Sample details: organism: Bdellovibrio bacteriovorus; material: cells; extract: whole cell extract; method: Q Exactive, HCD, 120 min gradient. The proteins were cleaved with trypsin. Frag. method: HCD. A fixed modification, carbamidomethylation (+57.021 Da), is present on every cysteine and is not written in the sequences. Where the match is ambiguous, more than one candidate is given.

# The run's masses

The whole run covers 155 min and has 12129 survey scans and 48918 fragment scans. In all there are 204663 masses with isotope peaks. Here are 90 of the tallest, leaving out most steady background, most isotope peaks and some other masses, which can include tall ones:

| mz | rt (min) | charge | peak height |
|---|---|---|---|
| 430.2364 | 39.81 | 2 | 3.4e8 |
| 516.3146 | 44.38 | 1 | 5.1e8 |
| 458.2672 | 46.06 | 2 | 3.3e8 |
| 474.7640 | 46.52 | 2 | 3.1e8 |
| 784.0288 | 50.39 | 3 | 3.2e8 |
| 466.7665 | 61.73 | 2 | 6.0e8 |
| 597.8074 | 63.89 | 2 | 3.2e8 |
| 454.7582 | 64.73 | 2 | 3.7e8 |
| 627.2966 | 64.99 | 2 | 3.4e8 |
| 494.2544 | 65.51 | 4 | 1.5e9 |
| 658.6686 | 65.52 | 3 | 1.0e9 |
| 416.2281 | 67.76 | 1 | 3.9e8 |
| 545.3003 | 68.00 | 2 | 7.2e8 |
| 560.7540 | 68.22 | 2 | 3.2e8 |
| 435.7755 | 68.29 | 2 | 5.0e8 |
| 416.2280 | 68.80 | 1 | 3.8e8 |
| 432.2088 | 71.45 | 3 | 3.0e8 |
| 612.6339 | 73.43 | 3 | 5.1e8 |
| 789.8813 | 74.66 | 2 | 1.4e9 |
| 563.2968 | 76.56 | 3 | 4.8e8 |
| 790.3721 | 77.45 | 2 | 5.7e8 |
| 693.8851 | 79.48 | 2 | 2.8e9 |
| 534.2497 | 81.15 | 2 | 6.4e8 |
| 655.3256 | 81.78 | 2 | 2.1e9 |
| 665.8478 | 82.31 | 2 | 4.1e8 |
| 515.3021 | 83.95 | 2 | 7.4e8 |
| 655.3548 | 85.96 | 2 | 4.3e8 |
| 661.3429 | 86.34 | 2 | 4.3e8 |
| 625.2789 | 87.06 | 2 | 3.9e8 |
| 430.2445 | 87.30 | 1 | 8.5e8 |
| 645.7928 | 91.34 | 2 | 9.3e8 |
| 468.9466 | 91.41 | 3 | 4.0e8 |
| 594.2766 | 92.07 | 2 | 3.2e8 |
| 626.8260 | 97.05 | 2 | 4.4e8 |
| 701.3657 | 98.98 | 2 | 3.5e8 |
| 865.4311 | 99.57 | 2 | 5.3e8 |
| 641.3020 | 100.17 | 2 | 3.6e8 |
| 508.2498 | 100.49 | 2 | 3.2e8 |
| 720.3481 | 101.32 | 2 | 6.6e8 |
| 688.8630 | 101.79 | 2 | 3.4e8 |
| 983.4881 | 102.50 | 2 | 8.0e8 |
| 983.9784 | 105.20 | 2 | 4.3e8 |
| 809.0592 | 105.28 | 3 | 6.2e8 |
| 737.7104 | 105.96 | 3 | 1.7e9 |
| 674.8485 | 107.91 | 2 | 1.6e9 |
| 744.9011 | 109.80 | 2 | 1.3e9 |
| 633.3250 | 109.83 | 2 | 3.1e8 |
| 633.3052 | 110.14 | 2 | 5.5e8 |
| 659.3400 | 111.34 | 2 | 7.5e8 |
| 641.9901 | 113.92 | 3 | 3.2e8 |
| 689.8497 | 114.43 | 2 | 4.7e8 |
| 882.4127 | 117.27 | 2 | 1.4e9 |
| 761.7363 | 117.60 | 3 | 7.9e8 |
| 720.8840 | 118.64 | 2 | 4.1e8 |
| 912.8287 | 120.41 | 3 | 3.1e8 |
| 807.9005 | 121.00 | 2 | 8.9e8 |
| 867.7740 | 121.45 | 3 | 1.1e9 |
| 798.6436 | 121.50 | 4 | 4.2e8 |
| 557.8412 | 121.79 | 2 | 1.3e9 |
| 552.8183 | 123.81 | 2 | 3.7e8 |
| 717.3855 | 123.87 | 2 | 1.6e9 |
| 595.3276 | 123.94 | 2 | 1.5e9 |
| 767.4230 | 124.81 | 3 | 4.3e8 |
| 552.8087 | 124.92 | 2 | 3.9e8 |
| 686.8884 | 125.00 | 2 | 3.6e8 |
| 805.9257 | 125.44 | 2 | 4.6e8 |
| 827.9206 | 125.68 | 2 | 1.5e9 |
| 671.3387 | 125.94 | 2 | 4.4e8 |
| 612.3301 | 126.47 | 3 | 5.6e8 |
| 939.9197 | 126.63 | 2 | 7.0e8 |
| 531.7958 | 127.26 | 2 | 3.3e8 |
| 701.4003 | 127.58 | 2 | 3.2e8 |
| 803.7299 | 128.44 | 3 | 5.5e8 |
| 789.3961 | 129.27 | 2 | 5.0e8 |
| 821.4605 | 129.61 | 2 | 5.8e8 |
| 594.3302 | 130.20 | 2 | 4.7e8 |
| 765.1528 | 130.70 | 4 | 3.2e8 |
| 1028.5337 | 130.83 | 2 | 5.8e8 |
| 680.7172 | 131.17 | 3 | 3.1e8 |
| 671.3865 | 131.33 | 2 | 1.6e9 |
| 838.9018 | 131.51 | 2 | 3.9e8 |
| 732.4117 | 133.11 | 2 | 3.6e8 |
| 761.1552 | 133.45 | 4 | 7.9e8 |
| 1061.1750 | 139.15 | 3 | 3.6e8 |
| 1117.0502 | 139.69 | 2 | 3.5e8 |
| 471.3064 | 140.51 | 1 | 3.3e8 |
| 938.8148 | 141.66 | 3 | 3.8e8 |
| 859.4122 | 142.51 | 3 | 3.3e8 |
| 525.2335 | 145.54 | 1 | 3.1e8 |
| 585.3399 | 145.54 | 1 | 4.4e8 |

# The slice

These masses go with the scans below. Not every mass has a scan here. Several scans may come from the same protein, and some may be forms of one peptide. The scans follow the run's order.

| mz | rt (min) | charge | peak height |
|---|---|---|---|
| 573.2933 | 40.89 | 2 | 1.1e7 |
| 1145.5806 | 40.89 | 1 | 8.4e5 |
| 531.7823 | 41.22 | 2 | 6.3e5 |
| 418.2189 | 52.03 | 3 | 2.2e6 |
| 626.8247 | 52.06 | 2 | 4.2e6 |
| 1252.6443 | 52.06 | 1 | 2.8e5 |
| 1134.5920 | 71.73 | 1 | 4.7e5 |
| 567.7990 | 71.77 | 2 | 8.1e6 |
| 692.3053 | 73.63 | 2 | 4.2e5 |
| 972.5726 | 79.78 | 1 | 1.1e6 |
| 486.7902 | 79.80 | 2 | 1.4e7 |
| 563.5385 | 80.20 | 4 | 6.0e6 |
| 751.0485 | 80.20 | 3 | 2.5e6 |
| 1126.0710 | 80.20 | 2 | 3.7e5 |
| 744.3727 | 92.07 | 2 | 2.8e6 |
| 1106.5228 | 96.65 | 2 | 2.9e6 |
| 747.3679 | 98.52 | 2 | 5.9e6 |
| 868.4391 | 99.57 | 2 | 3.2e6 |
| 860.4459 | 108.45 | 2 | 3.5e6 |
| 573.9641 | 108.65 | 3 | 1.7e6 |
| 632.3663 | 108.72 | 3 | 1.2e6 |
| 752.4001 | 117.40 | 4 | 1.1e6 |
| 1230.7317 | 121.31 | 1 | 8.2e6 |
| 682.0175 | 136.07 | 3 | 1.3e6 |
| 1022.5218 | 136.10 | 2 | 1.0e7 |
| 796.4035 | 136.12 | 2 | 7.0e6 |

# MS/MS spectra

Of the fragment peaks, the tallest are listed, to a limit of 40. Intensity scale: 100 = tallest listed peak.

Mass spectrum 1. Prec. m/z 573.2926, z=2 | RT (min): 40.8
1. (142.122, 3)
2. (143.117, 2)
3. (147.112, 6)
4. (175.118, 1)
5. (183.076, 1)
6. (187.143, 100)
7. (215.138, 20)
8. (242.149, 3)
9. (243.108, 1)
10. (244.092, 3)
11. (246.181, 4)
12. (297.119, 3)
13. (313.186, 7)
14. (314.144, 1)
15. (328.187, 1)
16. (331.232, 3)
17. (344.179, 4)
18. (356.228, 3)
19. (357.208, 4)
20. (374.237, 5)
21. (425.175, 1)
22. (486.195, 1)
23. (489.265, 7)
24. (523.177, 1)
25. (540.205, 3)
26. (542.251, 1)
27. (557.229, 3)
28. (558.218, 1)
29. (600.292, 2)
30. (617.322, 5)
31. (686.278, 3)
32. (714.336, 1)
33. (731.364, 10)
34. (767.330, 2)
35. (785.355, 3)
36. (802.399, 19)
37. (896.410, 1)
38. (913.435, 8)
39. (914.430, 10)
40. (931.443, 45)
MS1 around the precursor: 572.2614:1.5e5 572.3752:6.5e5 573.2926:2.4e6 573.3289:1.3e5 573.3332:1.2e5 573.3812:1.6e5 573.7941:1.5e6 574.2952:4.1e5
Peak annotations: 147.112 (y1); 246.181 (y2); 374.237 (y3); 489.265 (y4); 617.322 (y5); 731.364 (y6); 802.399 (y7); 931.443 (y8); 215.138 (b2); 344.179 (b3); 356.228 (y3-H2O); 357.208 (y3-NH3); 600.292 (y5-NH3); 714.336 (y6-NH3); 913.435 (y8-H2O); 187.143 (a2); 243.108 (int(NQ)); 244.092 (int(QD)); 314.144 (int(ANQ)); 486.195 (int(NQDQ))
Best match: TIEANQDQVK (99%)
Protein: Uncharacterized protein (Bd0739, Q6MPV1)

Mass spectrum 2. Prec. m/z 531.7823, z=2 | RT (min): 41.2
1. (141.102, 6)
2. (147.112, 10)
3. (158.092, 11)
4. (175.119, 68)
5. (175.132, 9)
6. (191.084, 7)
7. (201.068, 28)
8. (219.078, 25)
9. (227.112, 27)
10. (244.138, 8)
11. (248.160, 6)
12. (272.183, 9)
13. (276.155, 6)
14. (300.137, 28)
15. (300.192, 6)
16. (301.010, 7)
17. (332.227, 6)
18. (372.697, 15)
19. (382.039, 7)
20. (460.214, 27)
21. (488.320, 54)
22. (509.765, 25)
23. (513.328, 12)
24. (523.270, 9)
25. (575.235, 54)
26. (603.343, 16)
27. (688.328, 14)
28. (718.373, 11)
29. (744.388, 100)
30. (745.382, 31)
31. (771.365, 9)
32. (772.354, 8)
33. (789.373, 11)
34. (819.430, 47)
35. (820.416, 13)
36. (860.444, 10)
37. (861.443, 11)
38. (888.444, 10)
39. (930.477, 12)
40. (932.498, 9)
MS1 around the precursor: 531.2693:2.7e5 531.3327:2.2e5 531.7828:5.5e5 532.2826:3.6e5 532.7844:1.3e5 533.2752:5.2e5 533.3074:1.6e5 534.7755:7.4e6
Peak annotations: 175.119 (y1); 488.320 (y4); 603.343 (y5); 718.373 (y6); 819.430 (y7); 244.138 (b2); 460.214 (b4); 575.235 (b5); 688.328 (b6); 789.373 (b7); 888.444 (b8); 158.092 (y1-NH3); 227.112 (b2-NH3); 771.365 (b7-H2O); 772.354 (b7-NH3); 860.444 (a8); 523.270 (precursor-NH3²⁺)
Best match: SRTDDLTVR (99%)
Protein: Uncharacterized protein (Bd0739, Q6MPV1)

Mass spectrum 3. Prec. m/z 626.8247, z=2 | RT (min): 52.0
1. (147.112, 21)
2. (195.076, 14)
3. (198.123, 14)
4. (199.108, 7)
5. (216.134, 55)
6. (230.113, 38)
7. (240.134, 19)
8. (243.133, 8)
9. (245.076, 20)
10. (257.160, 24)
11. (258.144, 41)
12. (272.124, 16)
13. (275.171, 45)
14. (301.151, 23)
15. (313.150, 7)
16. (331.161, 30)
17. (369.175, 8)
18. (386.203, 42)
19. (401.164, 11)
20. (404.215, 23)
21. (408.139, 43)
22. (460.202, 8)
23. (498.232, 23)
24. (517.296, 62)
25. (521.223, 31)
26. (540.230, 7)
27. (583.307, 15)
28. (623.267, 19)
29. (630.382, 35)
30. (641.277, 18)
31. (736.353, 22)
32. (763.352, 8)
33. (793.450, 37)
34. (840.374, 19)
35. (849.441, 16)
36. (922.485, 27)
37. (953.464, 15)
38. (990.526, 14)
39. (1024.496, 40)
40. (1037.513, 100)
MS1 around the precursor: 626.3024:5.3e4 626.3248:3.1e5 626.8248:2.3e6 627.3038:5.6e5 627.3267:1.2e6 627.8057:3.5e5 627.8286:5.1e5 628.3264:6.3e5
Peak annotations: 147.112 (y1); 275.171 (y2); 404.215 (y3); 517.296 (y4); 630.382 (y5); 793.450 (y6); 922.485 (y7); 1037.513 (y8); 583.307 (y9²⁺); 216.134 (b2); 331.161 (b3); 460.202 (b4); 623.267 (b5); 736.353 (b6); 849.441 (b7); 257.160 (y2-H2O); 258.144 (y2-NH3); 386.203 (y3-H2O); 198.123 (b2-H2O); 199.108 (b2-NH3); 313.150 (b3-H2O); 243.133 (int(LE)); 245.076 (int(DE)); 408.139 (int(DEY)); 521.223 (int(DEYI))
Best match: SKDEYILEQK (99%)
Protein: Uncharacterized protein (Bd0739, Q6MPV1)

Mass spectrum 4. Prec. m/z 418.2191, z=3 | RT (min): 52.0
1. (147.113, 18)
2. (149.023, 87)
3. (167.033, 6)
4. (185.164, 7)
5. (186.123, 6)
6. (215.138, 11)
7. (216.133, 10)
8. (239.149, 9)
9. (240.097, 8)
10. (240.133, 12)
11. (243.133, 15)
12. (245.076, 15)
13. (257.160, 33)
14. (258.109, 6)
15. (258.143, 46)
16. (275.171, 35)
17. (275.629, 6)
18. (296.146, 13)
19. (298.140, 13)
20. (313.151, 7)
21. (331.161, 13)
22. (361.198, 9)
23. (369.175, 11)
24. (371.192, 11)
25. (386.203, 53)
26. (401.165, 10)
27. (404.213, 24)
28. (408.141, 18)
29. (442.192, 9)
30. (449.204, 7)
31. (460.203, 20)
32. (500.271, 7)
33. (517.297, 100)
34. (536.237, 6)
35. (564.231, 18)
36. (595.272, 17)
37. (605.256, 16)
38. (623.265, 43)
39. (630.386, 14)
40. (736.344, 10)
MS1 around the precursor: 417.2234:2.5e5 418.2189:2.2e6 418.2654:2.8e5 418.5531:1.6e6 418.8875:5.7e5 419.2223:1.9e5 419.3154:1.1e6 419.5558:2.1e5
Same neutral mass as scan 3, at another charge and at about the same time. The peaks in common include scan 3's b4, b5, b6, y1, y2, y3, y4 and y5.
Peak annotations: 147.113 (y1); 275.171 (y2); 404.213 (y3); 517.297 (y4); 630.386 (y5); 216.133 (b2); 331.161 (b3); 460.203 (b4); 623.265 (b5); 736.344 (b6); 257.160 (y2-H2O); 258.143 (y2-NH3); 386.203 (y3-H2O); 500.271 (y4-NH3); 313.151 (b3-H2O); 442.192 (b4-H2O); 605.256 (b5-H2O); 595.272 (a5); 215.138 (int(LE-CO)); 240.097 (int(EQ-H2O)); 243.133 (int(LE)); 245.076 (int(DE)); 258.109 (int(EQ)); 371.192 (int(LEQ)); 408.141 (int(DEY)); 536.237 (int(KDEY))
Best match: SKDEYILEQK (99%)
Protein: Uncharacterized protein (Bd0739, Q6MPV1)

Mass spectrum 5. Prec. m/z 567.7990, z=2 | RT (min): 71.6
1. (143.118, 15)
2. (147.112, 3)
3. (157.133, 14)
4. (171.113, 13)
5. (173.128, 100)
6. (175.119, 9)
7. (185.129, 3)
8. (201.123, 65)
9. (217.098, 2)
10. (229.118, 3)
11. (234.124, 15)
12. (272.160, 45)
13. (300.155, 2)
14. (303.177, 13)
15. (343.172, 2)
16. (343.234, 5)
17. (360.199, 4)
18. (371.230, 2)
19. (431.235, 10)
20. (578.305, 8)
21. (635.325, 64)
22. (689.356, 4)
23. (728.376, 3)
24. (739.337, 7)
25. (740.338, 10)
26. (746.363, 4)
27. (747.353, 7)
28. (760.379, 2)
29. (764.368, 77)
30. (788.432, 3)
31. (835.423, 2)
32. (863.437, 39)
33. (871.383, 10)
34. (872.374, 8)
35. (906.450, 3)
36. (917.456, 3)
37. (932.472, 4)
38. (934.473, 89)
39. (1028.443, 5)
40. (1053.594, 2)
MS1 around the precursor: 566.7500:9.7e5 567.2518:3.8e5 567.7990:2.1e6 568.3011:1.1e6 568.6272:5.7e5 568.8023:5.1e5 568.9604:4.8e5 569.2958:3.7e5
Peak annotations: 175.119 (y1); 360.199 (y3); 431.235 (y4); 578.305 (y5); 635.325 (y6); 764.368 (y7); 863.437 (y8); 934.473 (y9); 201.123 (b2); 272.160 (b3); 371.230 (b4); 343.172 (y3-NH3); 746.363 (y7-H2O); 173.128 (a2); 343.234 (a4); 143.118 (int(VA-CO)); 171.113 (int(VA)); 229.118 (int(VE)); 300.155 (int(AVE))
Best match: TVAVEGFANAR (99%)
Protein: Uncharacterized protein (Bd0739, Q6MPV1)

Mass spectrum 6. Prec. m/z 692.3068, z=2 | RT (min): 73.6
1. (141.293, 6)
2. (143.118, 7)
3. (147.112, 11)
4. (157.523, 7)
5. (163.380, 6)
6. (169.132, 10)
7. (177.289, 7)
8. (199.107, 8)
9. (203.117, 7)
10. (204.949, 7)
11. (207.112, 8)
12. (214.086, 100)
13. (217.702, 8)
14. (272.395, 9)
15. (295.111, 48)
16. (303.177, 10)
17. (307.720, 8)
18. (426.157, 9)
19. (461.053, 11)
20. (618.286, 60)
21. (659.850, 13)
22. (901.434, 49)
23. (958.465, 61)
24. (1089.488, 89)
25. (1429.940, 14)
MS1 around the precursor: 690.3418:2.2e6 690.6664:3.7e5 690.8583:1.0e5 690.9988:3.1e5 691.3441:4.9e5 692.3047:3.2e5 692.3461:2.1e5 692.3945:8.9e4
Peak annotations: 303.177 (y2); 618.286 (y5); 901.434 (y8); 958.465 (y9); 1089.488 (y10); 295.111 (b2); 426.157 (b3)
Best match: FM(+15.99)MGPSVGEEQR (90%)
Protein: Uncharacterized protein (Bd0739, Q6MPV1)

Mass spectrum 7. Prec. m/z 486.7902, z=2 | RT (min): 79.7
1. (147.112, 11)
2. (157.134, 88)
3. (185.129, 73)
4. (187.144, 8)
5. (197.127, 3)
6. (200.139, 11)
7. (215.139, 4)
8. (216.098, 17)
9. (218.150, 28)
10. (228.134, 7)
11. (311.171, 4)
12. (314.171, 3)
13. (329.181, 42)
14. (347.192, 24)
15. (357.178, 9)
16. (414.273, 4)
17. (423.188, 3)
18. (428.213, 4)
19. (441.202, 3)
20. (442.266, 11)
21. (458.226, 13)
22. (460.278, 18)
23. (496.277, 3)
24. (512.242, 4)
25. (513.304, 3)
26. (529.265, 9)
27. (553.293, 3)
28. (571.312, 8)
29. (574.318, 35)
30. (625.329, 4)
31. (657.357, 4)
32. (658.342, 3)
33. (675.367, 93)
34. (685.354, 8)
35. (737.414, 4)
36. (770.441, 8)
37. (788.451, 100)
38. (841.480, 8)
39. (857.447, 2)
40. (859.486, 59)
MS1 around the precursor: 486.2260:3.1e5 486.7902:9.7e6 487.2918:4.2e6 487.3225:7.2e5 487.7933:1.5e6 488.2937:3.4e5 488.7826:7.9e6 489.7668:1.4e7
Peak annotations: 147.112 (y1); 218.150 (y2); 347.192 (y3); 460.278 (y4); 574.318 (y5); 675.367 (y6); 788.451 (y7); 859.486 (y8); 185.129 (b2); 513.304 (b5); 200.139 (y2-H2O); 329.181 (y3-H2O); 442.266 (y4-H2O); 657.357 (y6-H2O); 658.342 (y6-NH3); 770.441 (y7-H2O); 841.480 (y8-H2O); 496.277 (b5-NH3); 737.414 (b7-H2O); 157.134 (a2); 187.144 (int(LT-CO)); 197.127 (int(LT-H2O)); 215.139 (int(LT)); 216.098 (int(TN)); 228.134 (int(NL)); 314.171 (int(LEA)); 357.178 (int(NLE)); 428.213 (int(NLEA)); 458.226 (int(TNLE))
Best match: LALTNLEAK (99%)
Protein: Uncharacterized protein (Bd0739, Q6MPV1)

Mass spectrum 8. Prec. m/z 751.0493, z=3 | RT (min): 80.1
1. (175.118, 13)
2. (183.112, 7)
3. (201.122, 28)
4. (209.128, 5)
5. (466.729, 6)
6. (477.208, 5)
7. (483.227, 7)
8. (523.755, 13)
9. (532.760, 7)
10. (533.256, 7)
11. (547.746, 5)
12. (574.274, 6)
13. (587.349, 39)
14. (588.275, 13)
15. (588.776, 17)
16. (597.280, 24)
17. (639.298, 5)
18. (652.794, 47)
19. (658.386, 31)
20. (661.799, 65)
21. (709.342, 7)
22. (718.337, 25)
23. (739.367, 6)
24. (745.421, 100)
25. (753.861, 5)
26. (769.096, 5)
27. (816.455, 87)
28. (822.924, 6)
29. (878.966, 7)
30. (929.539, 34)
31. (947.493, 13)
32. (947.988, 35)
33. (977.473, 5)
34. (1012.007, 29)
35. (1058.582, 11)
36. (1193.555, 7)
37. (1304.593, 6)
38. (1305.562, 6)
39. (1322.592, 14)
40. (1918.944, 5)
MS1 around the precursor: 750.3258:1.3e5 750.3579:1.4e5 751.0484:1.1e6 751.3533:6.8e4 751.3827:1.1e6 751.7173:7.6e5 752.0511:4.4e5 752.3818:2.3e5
Peak annotations: 175.118 (y1); 587.349 (y5); 658.386 (y6); 745.421 (y7); 816.455 (y8); 929.539 (y9); 1058.582 (y10); 878.966 (y16²⁺); 947.493 (y17²⁺); 1012.007 (y18²⁺); 532.760 (b9²⁺); 1193.555 (b10); 597.280 (b10²⁺); 1322.592 (b11); 661.799 (b11²⁺); 718.337 (b12²⁺); 753.861 (b13²⁺); 477.208 (b4-H2O); 466.729 (b8-H2O²⁺); 523.755 (b9-H2O²⁺); 588.275 (b10-H2O²⁺); 1304.593 (b11-H2O); 1305.562 (b11-NH3); 652.794 (b11-H2O²⁺); 709.342 (b12-H2O²⁺); 201.122 (a2); 533.256 (b9²⁺ isotope); 588.776 (b10-H2O²⁺ isotope)
Best match: EVEHLRGENEELASAGEIIR (99%)
Protein: Uncharacterized protein (Bd0739, Q6MPV1)

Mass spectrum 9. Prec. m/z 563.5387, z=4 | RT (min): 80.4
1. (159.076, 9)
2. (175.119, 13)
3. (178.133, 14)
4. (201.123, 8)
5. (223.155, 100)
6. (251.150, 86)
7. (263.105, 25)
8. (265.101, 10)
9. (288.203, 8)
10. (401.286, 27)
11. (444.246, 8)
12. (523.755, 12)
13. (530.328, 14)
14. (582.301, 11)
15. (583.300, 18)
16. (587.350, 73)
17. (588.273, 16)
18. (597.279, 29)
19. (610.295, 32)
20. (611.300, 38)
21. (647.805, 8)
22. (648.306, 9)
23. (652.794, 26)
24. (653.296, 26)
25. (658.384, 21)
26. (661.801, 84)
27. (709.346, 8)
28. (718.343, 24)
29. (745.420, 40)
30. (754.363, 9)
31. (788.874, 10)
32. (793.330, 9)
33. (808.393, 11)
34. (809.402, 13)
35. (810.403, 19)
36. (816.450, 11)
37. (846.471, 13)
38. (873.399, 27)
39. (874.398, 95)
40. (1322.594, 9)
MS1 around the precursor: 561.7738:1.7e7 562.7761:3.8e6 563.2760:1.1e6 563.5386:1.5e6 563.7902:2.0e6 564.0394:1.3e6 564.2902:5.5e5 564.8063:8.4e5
The same neutral mass as scan 8, at another charge and at about the same time. The peaks in common include that scan's b11, b11²⁺, b12²⁺, y1, y5, y6, y7 and y8.
Peak annotations: 175.119 (y1); 288.203 (y2); 401.286 (y3); 530.328 (y4); 587.350 (y5); 658.384 (y6); 745.420 (y7); 816.450 (y8); 597.279 (b10²⁺); 1322.594 (b11); 661.801 (b11²⁺); 718.343 (b12²⁺); 523.755 (b9-H2O²⁺); 588.273 (b10-H2O²⁺); 652.794 (b11-H2O²⁺); 201.123 (a2); 159.076 (int(AS)); 223.155 (int(HL-CO)); 251.150 (int(HL)); 653.296 (b11-H2O²⁺ isotope)
Best match: EVEHLRGENEELASAGEIIR (99%)
Protein: Uncharacterized protein (Bd0739, Q6MPV1)

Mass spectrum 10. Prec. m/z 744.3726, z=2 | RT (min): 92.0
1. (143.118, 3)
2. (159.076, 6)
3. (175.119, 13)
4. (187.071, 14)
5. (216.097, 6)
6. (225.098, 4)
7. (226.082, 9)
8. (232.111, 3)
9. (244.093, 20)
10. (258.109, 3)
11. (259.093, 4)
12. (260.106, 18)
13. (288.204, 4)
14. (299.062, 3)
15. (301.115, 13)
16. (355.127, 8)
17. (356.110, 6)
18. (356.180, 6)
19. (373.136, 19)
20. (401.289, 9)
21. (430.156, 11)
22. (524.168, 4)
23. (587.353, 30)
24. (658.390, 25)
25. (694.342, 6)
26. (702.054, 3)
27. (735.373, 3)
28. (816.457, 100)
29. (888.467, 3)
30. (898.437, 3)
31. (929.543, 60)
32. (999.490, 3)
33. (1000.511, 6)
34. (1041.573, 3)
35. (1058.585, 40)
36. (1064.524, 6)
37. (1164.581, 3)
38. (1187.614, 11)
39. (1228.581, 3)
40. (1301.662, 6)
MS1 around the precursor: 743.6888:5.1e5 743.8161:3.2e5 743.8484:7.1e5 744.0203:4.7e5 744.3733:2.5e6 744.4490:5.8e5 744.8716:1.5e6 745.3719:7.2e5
Against scan 9, this peptide measures about 763.40 Da lighter. The peaks in common include that scan's y1, y2, y3, y5, y6 and y8.
Peak annotations: 175.119 (y1); 288.204 (y2); 401.289 (y3); 587.353 (y5); 658.390 (y6); 816.457 (y8); 929.543 (y9); 1058.585 (y10); 1187.614 (y11); 1301.662 (y12); 187.071 (b2); 301.115 (b3); 430.156 (b4); 159.076 (a2); 735.373 (precursor-H2O²⁺); 216.097 (int(SAG)); 226.082 (int(EN-H2O)); 244.093 (int(EN)); 258.109 (int(AGE)); 259.093 (int(EE)); 355.127 (int(ENE-H2O)); 373.136 (int(ENE))
Best match: GENEELASAGEIIR (99%)
Protein: Uncharacterized protein (Bd0739, Q6MPV1)

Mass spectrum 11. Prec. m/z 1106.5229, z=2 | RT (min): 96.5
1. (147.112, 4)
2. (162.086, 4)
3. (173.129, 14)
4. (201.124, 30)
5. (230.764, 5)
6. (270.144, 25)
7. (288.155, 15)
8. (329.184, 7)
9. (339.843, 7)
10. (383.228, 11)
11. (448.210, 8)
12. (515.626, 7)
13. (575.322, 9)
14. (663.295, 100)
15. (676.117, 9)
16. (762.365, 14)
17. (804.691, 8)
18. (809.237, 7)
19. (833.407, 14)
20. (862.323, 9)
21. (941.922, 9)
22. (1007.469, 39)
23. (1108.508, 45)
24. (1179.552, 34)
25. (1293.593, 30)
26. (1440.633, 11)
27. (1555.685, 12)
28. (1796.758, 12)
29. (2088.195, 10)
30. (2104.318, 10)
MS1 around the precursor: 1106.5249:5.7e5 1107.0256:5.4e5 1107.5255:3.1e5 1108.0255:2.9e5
Peak annotations: 147.112 (y1); 448.210 (y4); 663.295 (y7); 762.365 (y8); 833.407 (y9); 1007.469 (y11); 1108.508 (y12); 1179.552 (y13); 1293.593 (y14); 1555.685 (y16); 201.124 (b2); 288.155 (b3); 270.144 (b3-H2O); 383.228 (b4-H2O); 173.129 (a2); 329.184 (int(SIQ))
Best match: TVSIQQDFNATSSAVGGTDADK (99%)
Protein: Uncharacterized protein (Bd0739, Q6MPV1)

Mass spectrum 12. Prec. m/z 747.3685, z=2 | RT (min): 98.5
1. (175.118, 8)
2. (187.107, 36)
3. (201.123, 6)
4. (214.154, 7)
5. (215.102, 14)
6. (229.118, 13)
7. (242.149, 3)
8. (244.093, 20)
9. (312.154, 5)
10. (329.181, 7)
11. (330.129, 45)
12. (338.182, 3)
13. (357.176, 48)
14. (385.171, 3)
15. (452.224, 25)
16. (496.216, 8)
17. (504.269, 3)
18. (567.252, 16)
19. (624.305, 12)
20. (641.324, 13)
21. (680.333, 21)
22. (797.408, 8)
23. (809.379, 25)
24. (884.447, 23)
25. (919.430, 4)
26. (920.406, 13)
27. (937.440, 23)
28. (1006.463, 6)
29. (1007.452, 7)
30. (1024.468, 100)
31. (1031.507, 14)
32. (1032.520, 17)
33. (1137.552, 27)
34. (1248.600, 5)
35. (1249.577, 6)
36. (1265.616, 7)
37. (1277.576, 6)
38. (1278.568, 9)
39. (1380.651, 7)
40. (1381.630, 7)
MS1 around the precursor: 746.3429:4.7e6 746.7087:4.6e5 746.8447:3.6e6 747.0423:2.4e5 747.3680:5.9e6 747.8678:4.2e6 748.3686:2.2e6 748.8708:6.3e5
Peak annotations: 175.118 (y1); 338.182 (y2); 452.224 (y3); 567.252 (y4); 680.333 (y5); 809.379 (y6); 937.440 (y7); 1024.468 (y8); 1137.552 (y9); 1265.616 (y10); 1380.651 (y11); 229.118 (b2); 357.176 (b3); 919.430 (y7-H2O); 920.406 (y7-NH3); 1006.463 (y8-H2O); 1007.452 (y8-NH3); 624.305 (y10-H2O²⁺); 201.123 (a2); 329.181 (a3); 214.154 (int(QL-CO)); 242.149 (int(QL)); 244.093 (int(DQ))
Best match: IDQLSQELDNYR (99%)
Protein: Uncharacterized protein (Bd0739, Q6MPV1)

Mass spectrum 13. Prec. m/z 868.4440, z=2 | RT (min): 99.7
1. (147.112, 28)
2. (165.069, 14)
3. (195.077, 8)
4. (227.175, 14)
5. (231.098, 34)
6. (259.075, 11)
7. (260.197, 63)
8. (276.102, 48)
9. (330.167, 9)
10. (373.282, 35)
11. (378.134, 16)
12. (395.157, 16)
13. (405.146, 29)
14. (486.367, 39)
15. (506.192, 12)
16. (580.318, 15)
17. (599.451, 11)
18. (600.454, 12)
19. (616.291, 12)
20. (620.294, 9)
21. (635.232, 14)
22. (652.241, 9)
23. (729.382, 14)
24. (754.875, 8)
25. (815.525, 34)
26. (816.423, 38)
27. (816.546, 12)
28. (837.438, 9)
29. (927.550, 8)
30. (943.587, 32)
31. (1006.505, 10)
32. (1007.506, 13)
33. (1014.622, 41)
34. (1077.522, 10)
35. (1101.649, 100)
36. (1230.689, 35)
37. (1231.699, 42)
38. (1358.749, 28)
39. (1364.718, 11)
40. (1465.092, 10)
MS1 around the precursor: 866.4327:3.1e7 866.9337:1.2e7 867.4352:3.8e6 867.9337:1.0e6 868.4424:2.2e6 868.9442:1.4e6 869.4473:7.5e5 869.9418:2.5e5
Peak annotations: 147.112 (y1); 260.197 (y2); 373.282 (y3); 486.367 (y4); 599.451 (y5); 815.525 (y7); 943.587 (y8); 1014.622 (y9); 1101.649 (y10); 1230.689 (y11); 1358.749 (y12); 231.098 (b2); 378.134 (b3); 506.192 (b4); 635.232 (b5); 227.175 (int(IL)); 276.102 (int(M(+15.99)Q)); 330.167 (int(SEI)); 405.146 (int(EM(+15.99)Q)); 1231.699 (y11 isotope)
Best match: TEM(+15.99)QESAQSEILILK (99%)
Protein: Uncharacterized protein (Bd0739, Q6MPV1)

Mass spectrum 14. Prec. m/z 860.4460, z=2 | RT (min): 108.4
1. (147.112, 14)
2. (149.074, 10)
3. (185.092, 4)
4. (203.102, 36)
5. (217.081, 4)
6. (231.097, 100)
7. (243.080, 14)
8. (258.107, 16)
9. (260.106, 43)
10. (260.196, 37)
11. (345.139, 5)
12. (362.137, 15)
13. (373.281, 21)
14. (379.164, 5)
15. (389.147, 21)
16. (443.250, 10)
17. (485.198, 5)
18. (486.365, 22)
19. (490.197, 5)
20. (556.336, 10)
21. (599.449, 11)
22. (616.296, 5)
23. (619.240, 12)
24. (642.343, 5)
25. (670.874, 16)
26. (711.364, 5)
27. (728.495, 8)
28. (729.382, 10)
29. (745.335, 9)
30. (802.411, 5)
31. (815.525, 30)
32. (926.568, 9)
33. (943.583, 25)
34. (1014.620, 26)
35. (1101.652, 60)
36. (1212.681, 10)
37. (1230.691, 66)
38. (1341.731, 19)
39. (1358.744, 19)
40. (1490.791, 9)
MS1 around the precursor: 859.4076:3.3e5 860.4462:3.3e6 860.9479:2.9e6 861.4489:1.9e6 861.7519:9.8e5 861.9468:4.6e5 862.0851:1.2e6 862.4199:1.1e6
Against scan 13, the neutral mass is about 16.00 Da lighter. The peaks in common include scan 13's y4, y5, y7, y8, y9, y10, y11 and y12. Shifted by that mass: that scan's b3 to 362.137, b4 to 490.197, b5 to 619.240.
Peak annotations: 147.112 (y1); 260.196 (y2); 373.281 (y3); 486.365 (y4); 599.449 (y5); 728.495 (y6); 815.525 (y7); 943.583 (y8); 1014.620 (y9); 1101.652 (y10); 1230.691 (y11); 1358.744 (y12); 231.097 (b2); 362.137 (b3); 490.197 (b4); 619.240 (b5); 1212.681 (y11-H2O); 1341.731 (y12-NH3); 670.874 (y12-H2O²⁺); 203.102 (a2); 217.081 (int(ES)); 258.107 (int(QE)); 260.106 (int(MQ)); 345.139 (int(QES)); 389.147 (int(EMQ)); 443.250 (int(SEIL))
Best match: TEMQESAQSEILILK (99%)
Protein: Uncharacterized protein (Bd0739, Q6MPV1)

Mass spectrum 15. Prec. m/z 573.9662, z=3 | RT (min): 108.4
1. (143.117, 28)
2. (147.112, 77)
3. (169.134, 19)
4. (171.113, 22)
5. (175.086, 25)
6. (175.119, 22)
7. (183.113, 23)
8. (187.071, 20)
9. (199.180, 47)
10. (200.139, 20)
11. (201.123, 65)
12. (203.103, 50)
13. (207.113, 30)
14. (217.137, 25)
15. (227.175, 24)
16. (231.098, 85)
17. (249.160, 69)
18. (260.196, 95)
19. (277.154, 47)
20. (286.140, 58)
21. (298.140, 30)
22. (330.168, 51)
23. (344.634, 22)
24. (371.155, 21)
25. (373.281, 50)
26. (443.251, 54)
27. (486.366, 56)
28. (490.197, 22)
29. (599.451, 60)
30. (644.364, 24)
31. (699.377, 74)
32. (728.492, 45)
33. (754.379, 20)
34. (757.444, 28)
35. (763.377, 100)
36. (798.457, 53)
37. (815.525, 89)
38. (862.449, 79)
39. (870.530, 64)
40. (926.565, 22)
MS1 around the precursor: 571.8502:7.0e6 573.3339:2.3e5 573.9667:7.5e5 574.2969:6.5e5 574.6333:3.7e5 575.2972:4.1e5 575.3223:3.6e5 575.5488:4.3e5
Same neutral mass as scan 14, in a different charge state and at about the same time. Shared peaks include scan 14's b4, y1, y2, y3, y4, y5, y6 and y7.
Peak annotations: 147.112 (y1); 260.196 (y2); 373.281 (y3); 486.366 (y4); 599.451 (y5); 728.492 (y6); 815.525 (y7); 231.098 (b2); 490.197 (b4); 926.565 (y8-NH3); 203.103 (a2); 330.168 (int(SEI)); 443.251 (int(SEIL))
Best match: TEMQESAQSEILILK (99%)
Protein: Uncharacterized protein (Bd0739, Q6MPV1)

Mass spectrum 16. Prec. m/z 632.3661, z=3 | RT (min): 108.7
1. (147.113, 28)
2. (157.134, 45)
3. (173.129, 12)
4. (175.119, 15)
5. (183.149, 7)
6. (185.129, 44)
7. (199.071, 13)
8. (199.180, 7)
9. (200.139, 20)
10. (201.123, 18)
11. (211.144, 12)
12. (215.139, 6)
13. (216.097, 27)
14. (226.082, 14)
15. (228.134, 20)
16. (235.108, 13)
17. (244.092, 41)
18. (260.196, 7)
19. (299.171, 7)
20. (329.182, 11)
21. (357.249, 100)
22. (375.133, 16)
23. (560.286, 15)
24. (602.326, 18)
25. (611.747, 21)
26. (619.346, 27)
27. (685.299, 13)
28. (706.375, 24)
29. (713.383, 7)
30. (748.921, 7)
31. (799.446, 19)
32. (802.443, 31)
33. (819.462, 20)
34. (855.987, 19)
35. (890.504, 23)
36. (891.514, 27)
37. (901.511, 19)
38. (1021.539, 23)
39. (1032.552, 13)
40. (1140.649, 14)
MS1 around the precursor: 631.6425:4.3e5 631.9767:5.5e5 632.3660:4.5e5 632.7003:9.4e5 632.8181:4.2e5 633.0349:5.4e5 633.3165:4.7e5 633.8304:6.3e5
Compared with scan 7, the neutral mass is about 922.51 Da heavier. The peaks in common include that scan's b2 and y1. Moved by the same mass: that scan's y2 to 1140.649 (y10 here).
Peak annotations: 147.113 (y1); 260.196 (y2); 357.249 (y3); 1140.649 (y10); 748.921 (y13²⁺); 799.446 (y14²⁺); 855.987 (y15²⁺); 891.514 (y16²⁺); 185.129 (b2); 157.134 (a2); 329.182 (int(LTN))
Best match: LALTNLEAKEENLVPLK (99%)
Protein: Uncharacterized protein (Bd0739, Q6MPV1)

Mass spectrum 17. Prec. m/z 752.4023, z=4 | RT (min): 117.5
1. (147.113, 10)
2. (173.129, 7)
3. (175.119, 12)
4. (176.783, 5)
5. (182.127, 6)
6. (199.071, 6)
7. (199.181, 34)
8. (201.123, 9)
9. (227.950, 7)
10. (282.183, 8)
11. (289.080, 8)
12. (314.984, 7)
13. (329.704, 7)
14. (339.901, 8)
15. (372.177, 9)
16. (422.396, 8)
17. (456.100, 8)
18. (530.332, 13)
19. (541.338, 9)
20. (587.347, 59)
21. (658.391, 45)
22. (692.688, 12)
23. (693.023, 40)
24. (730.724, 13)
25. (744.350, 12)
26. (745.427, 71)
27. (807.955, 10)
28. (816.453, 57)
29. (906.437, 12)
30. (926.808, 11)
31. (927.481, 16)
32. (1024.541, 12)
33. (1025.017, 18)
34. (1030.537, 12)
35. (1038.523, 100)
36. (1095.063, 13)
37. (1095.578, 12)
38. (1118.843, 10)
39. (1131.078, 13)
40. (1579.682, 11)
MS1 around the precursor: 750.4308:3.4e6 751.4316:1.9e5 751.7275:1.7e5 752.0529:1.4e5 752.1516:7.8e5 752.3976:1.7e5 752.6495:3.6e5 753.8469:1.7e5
Peak annotations: 175.119 (y1); 530.332 (y4); 587.347 (y5); 658.391 (y6); 745.427 (y7); 816.453 (y8); 926.808 (y24³⁺); 1038.523 (b17²⁺); 692.688 (b17³⁺); 1095.063 (b18²⁺); 199.181 (a2); 372.177 (int(ELE)); 693.023 (b17³⁺ isotope)
Best match: ILELEREVEHLRGENEELASAGEIIR as its M+2 isotope (90%)
Protein: Uncharacterized protein (Bd0739, Q6MPV1)

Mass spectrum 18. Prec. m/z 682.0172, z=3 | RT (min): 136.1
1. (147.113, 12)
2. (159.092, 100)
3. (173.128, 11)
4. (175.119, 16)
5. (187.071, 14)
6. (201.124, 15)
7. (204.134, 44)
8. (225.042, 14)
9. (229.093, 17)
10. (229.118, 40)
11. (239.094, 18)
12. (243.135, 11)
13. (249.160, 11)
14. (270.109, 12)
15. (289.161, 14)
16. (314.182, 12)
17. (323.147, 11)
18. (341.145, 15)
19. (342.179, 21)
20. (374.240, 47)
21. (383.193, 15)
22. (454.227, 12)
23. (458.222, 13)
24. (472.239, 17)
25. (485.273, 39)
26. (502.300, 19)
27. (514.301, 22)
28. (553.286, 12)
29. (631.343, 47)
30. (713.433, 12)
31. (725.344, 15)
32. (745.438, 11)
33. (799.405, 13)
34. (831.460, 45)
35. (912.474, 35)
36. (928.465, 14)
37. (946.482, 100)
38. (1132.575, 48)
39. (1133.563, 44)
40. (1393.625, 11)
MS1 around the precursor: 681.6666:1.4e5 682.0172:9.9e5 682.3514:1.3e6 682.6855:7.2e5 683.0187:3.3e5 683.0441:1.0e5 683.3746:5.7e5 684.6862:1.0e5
Peak annotations: 147.113 (y1); 204.134 (y2); 374.240 (y4); 502.300 (y5); 631.343 (y6); 831.460 (y8); 946.482 (y9); 1132.575 (y10); 229.118 (b2); 472.239 (b5); 799.405 (b9); 912.474 (b10); 485.273 (y5-NH3); 243.135 (y5-NH3²⁺); 928.465 (y9-H2O); 383.193 (b4-H2O); 454.227 (b5-H2O); 201.124 (a2); 187.071 (int(DA)); 229.093 (int(GGN)); 342.179 (int(GGNI)); 458.222 (int(SLEQ)); 159.092 (immonium W)
Best match: LDATAVGGNIWDSLEQGLGK (99%)
Protein: Uncharacterized protein (Bd0739, Q6MPV1)

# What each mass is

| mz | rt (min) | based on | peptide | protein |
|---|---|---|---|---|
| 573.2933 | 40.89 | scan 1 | TIEANQDQVK | Uncharacterized protein (Q6MPV1) |
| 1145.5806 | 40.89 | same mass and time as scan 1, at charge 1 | TIEANQDQVK | Uncharacterized protein (Q6MPV1) |
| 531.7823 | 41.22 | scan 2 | SRTDDLTVR | Uncharacterized protein (Q6MPV1) |
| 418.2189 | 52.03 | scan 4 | SKDEYILEQK | Uncharacterized protein (Q6MPV1) |
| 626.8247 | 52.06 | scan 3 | SKDEYILEQK | Uncharacterized protein (Q6MPV1) |
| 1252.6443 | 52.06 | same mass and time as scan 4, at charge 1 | SKDEYILEQK | Uncharacterized protein (Q6MPV1) |
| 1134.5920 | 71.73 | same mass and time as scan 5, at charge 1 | TVAVEGFANAR | Uncharacterized protein (Q6MPV1) |
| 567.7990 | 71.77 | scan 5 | TVAVEGFANAR | Uncharacterized protein (Q6MPV1) |
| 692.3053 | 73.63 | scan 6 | FM(+15.99)MGPSVGEEQR | Uncharacterized protein (Q6MPV1) |
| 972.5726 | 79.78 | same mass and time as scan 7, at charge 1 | LALTNLEAK | Uncharacterized protein (Q6MPV1) |
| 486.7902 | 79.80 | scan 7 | LALTNLEAK | Uncharacterized protein (Q6MPV1) |
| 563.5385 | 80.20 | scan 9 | EVEHLRGENEELASAGEIIR | Uncharacterized protein (Q6MPV1) |
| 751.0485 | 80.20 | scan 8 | EVEHLRGENEELASAGEIIR | Uncharacterized protein (Q6MPV1) |
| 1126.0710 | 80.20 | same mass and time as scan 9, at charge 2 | EVEHLRGENEELASAGEIIR | Uncharacterized protein (Q6MPV1) |
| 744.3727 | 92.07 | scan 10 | GENEELASAGEIIR | Uncharacterized protein (Q6MPV1) |
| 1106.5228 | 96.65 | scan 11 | TVSIQQDFNATSSAVGGTDADK | Uncharacterized protein (Q6MPV1) |
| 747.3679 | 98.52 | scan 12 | IDQLSQELDNYR | Uncharacterized protein (Q6MPV1) |
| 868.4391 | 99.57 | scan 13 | TEM(+15.99)QESAQSEILILK | Uncharacterized protein (Q6MPV1) |
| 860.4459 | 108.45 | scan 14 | TEMQESAQSEILILK | Uncharacterized protein (Q6MPV1) |
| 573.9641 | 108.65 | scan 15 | TEMQESAQSEILILK | Uncharacterized protein (Q6MPV1) |
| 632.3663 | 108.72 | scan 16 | LALTNLEAKEENLVPLK | Uncharacterized protein (Q6MPV1) |
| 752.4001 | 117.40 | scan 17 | ILELEREVEHLRGENEELASAGEIIR as its M+2 isotope | Uncharacterized protein (Q6MPV1) |
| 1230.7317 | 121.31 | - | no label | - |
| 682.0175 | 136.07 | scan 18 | LDATAVGGNIWDSLEQGLGK | Uncharacterized protein (Q6MPV1) |
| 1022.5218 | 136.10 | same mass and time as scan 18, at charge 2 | LDATAVGGNIWDSLEQGLGK | Uncharacterized protein (Q6MPV1) |
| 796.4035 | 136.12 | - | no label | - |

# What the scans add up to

- Scans 1, 2, 3, 4, 5, 6, 7, 8, 9, 10, 11, 12, 13, 14, 15, 16, 17 and 18: 14 peptides of Uncharacterized protein (Bd0739, Q6MPV1). These scans cover residues 53-72, 133-144, 187-219, 268-302, 311-325, 380-389, 392-403, 412-421 and 429-445 of its 448 residues.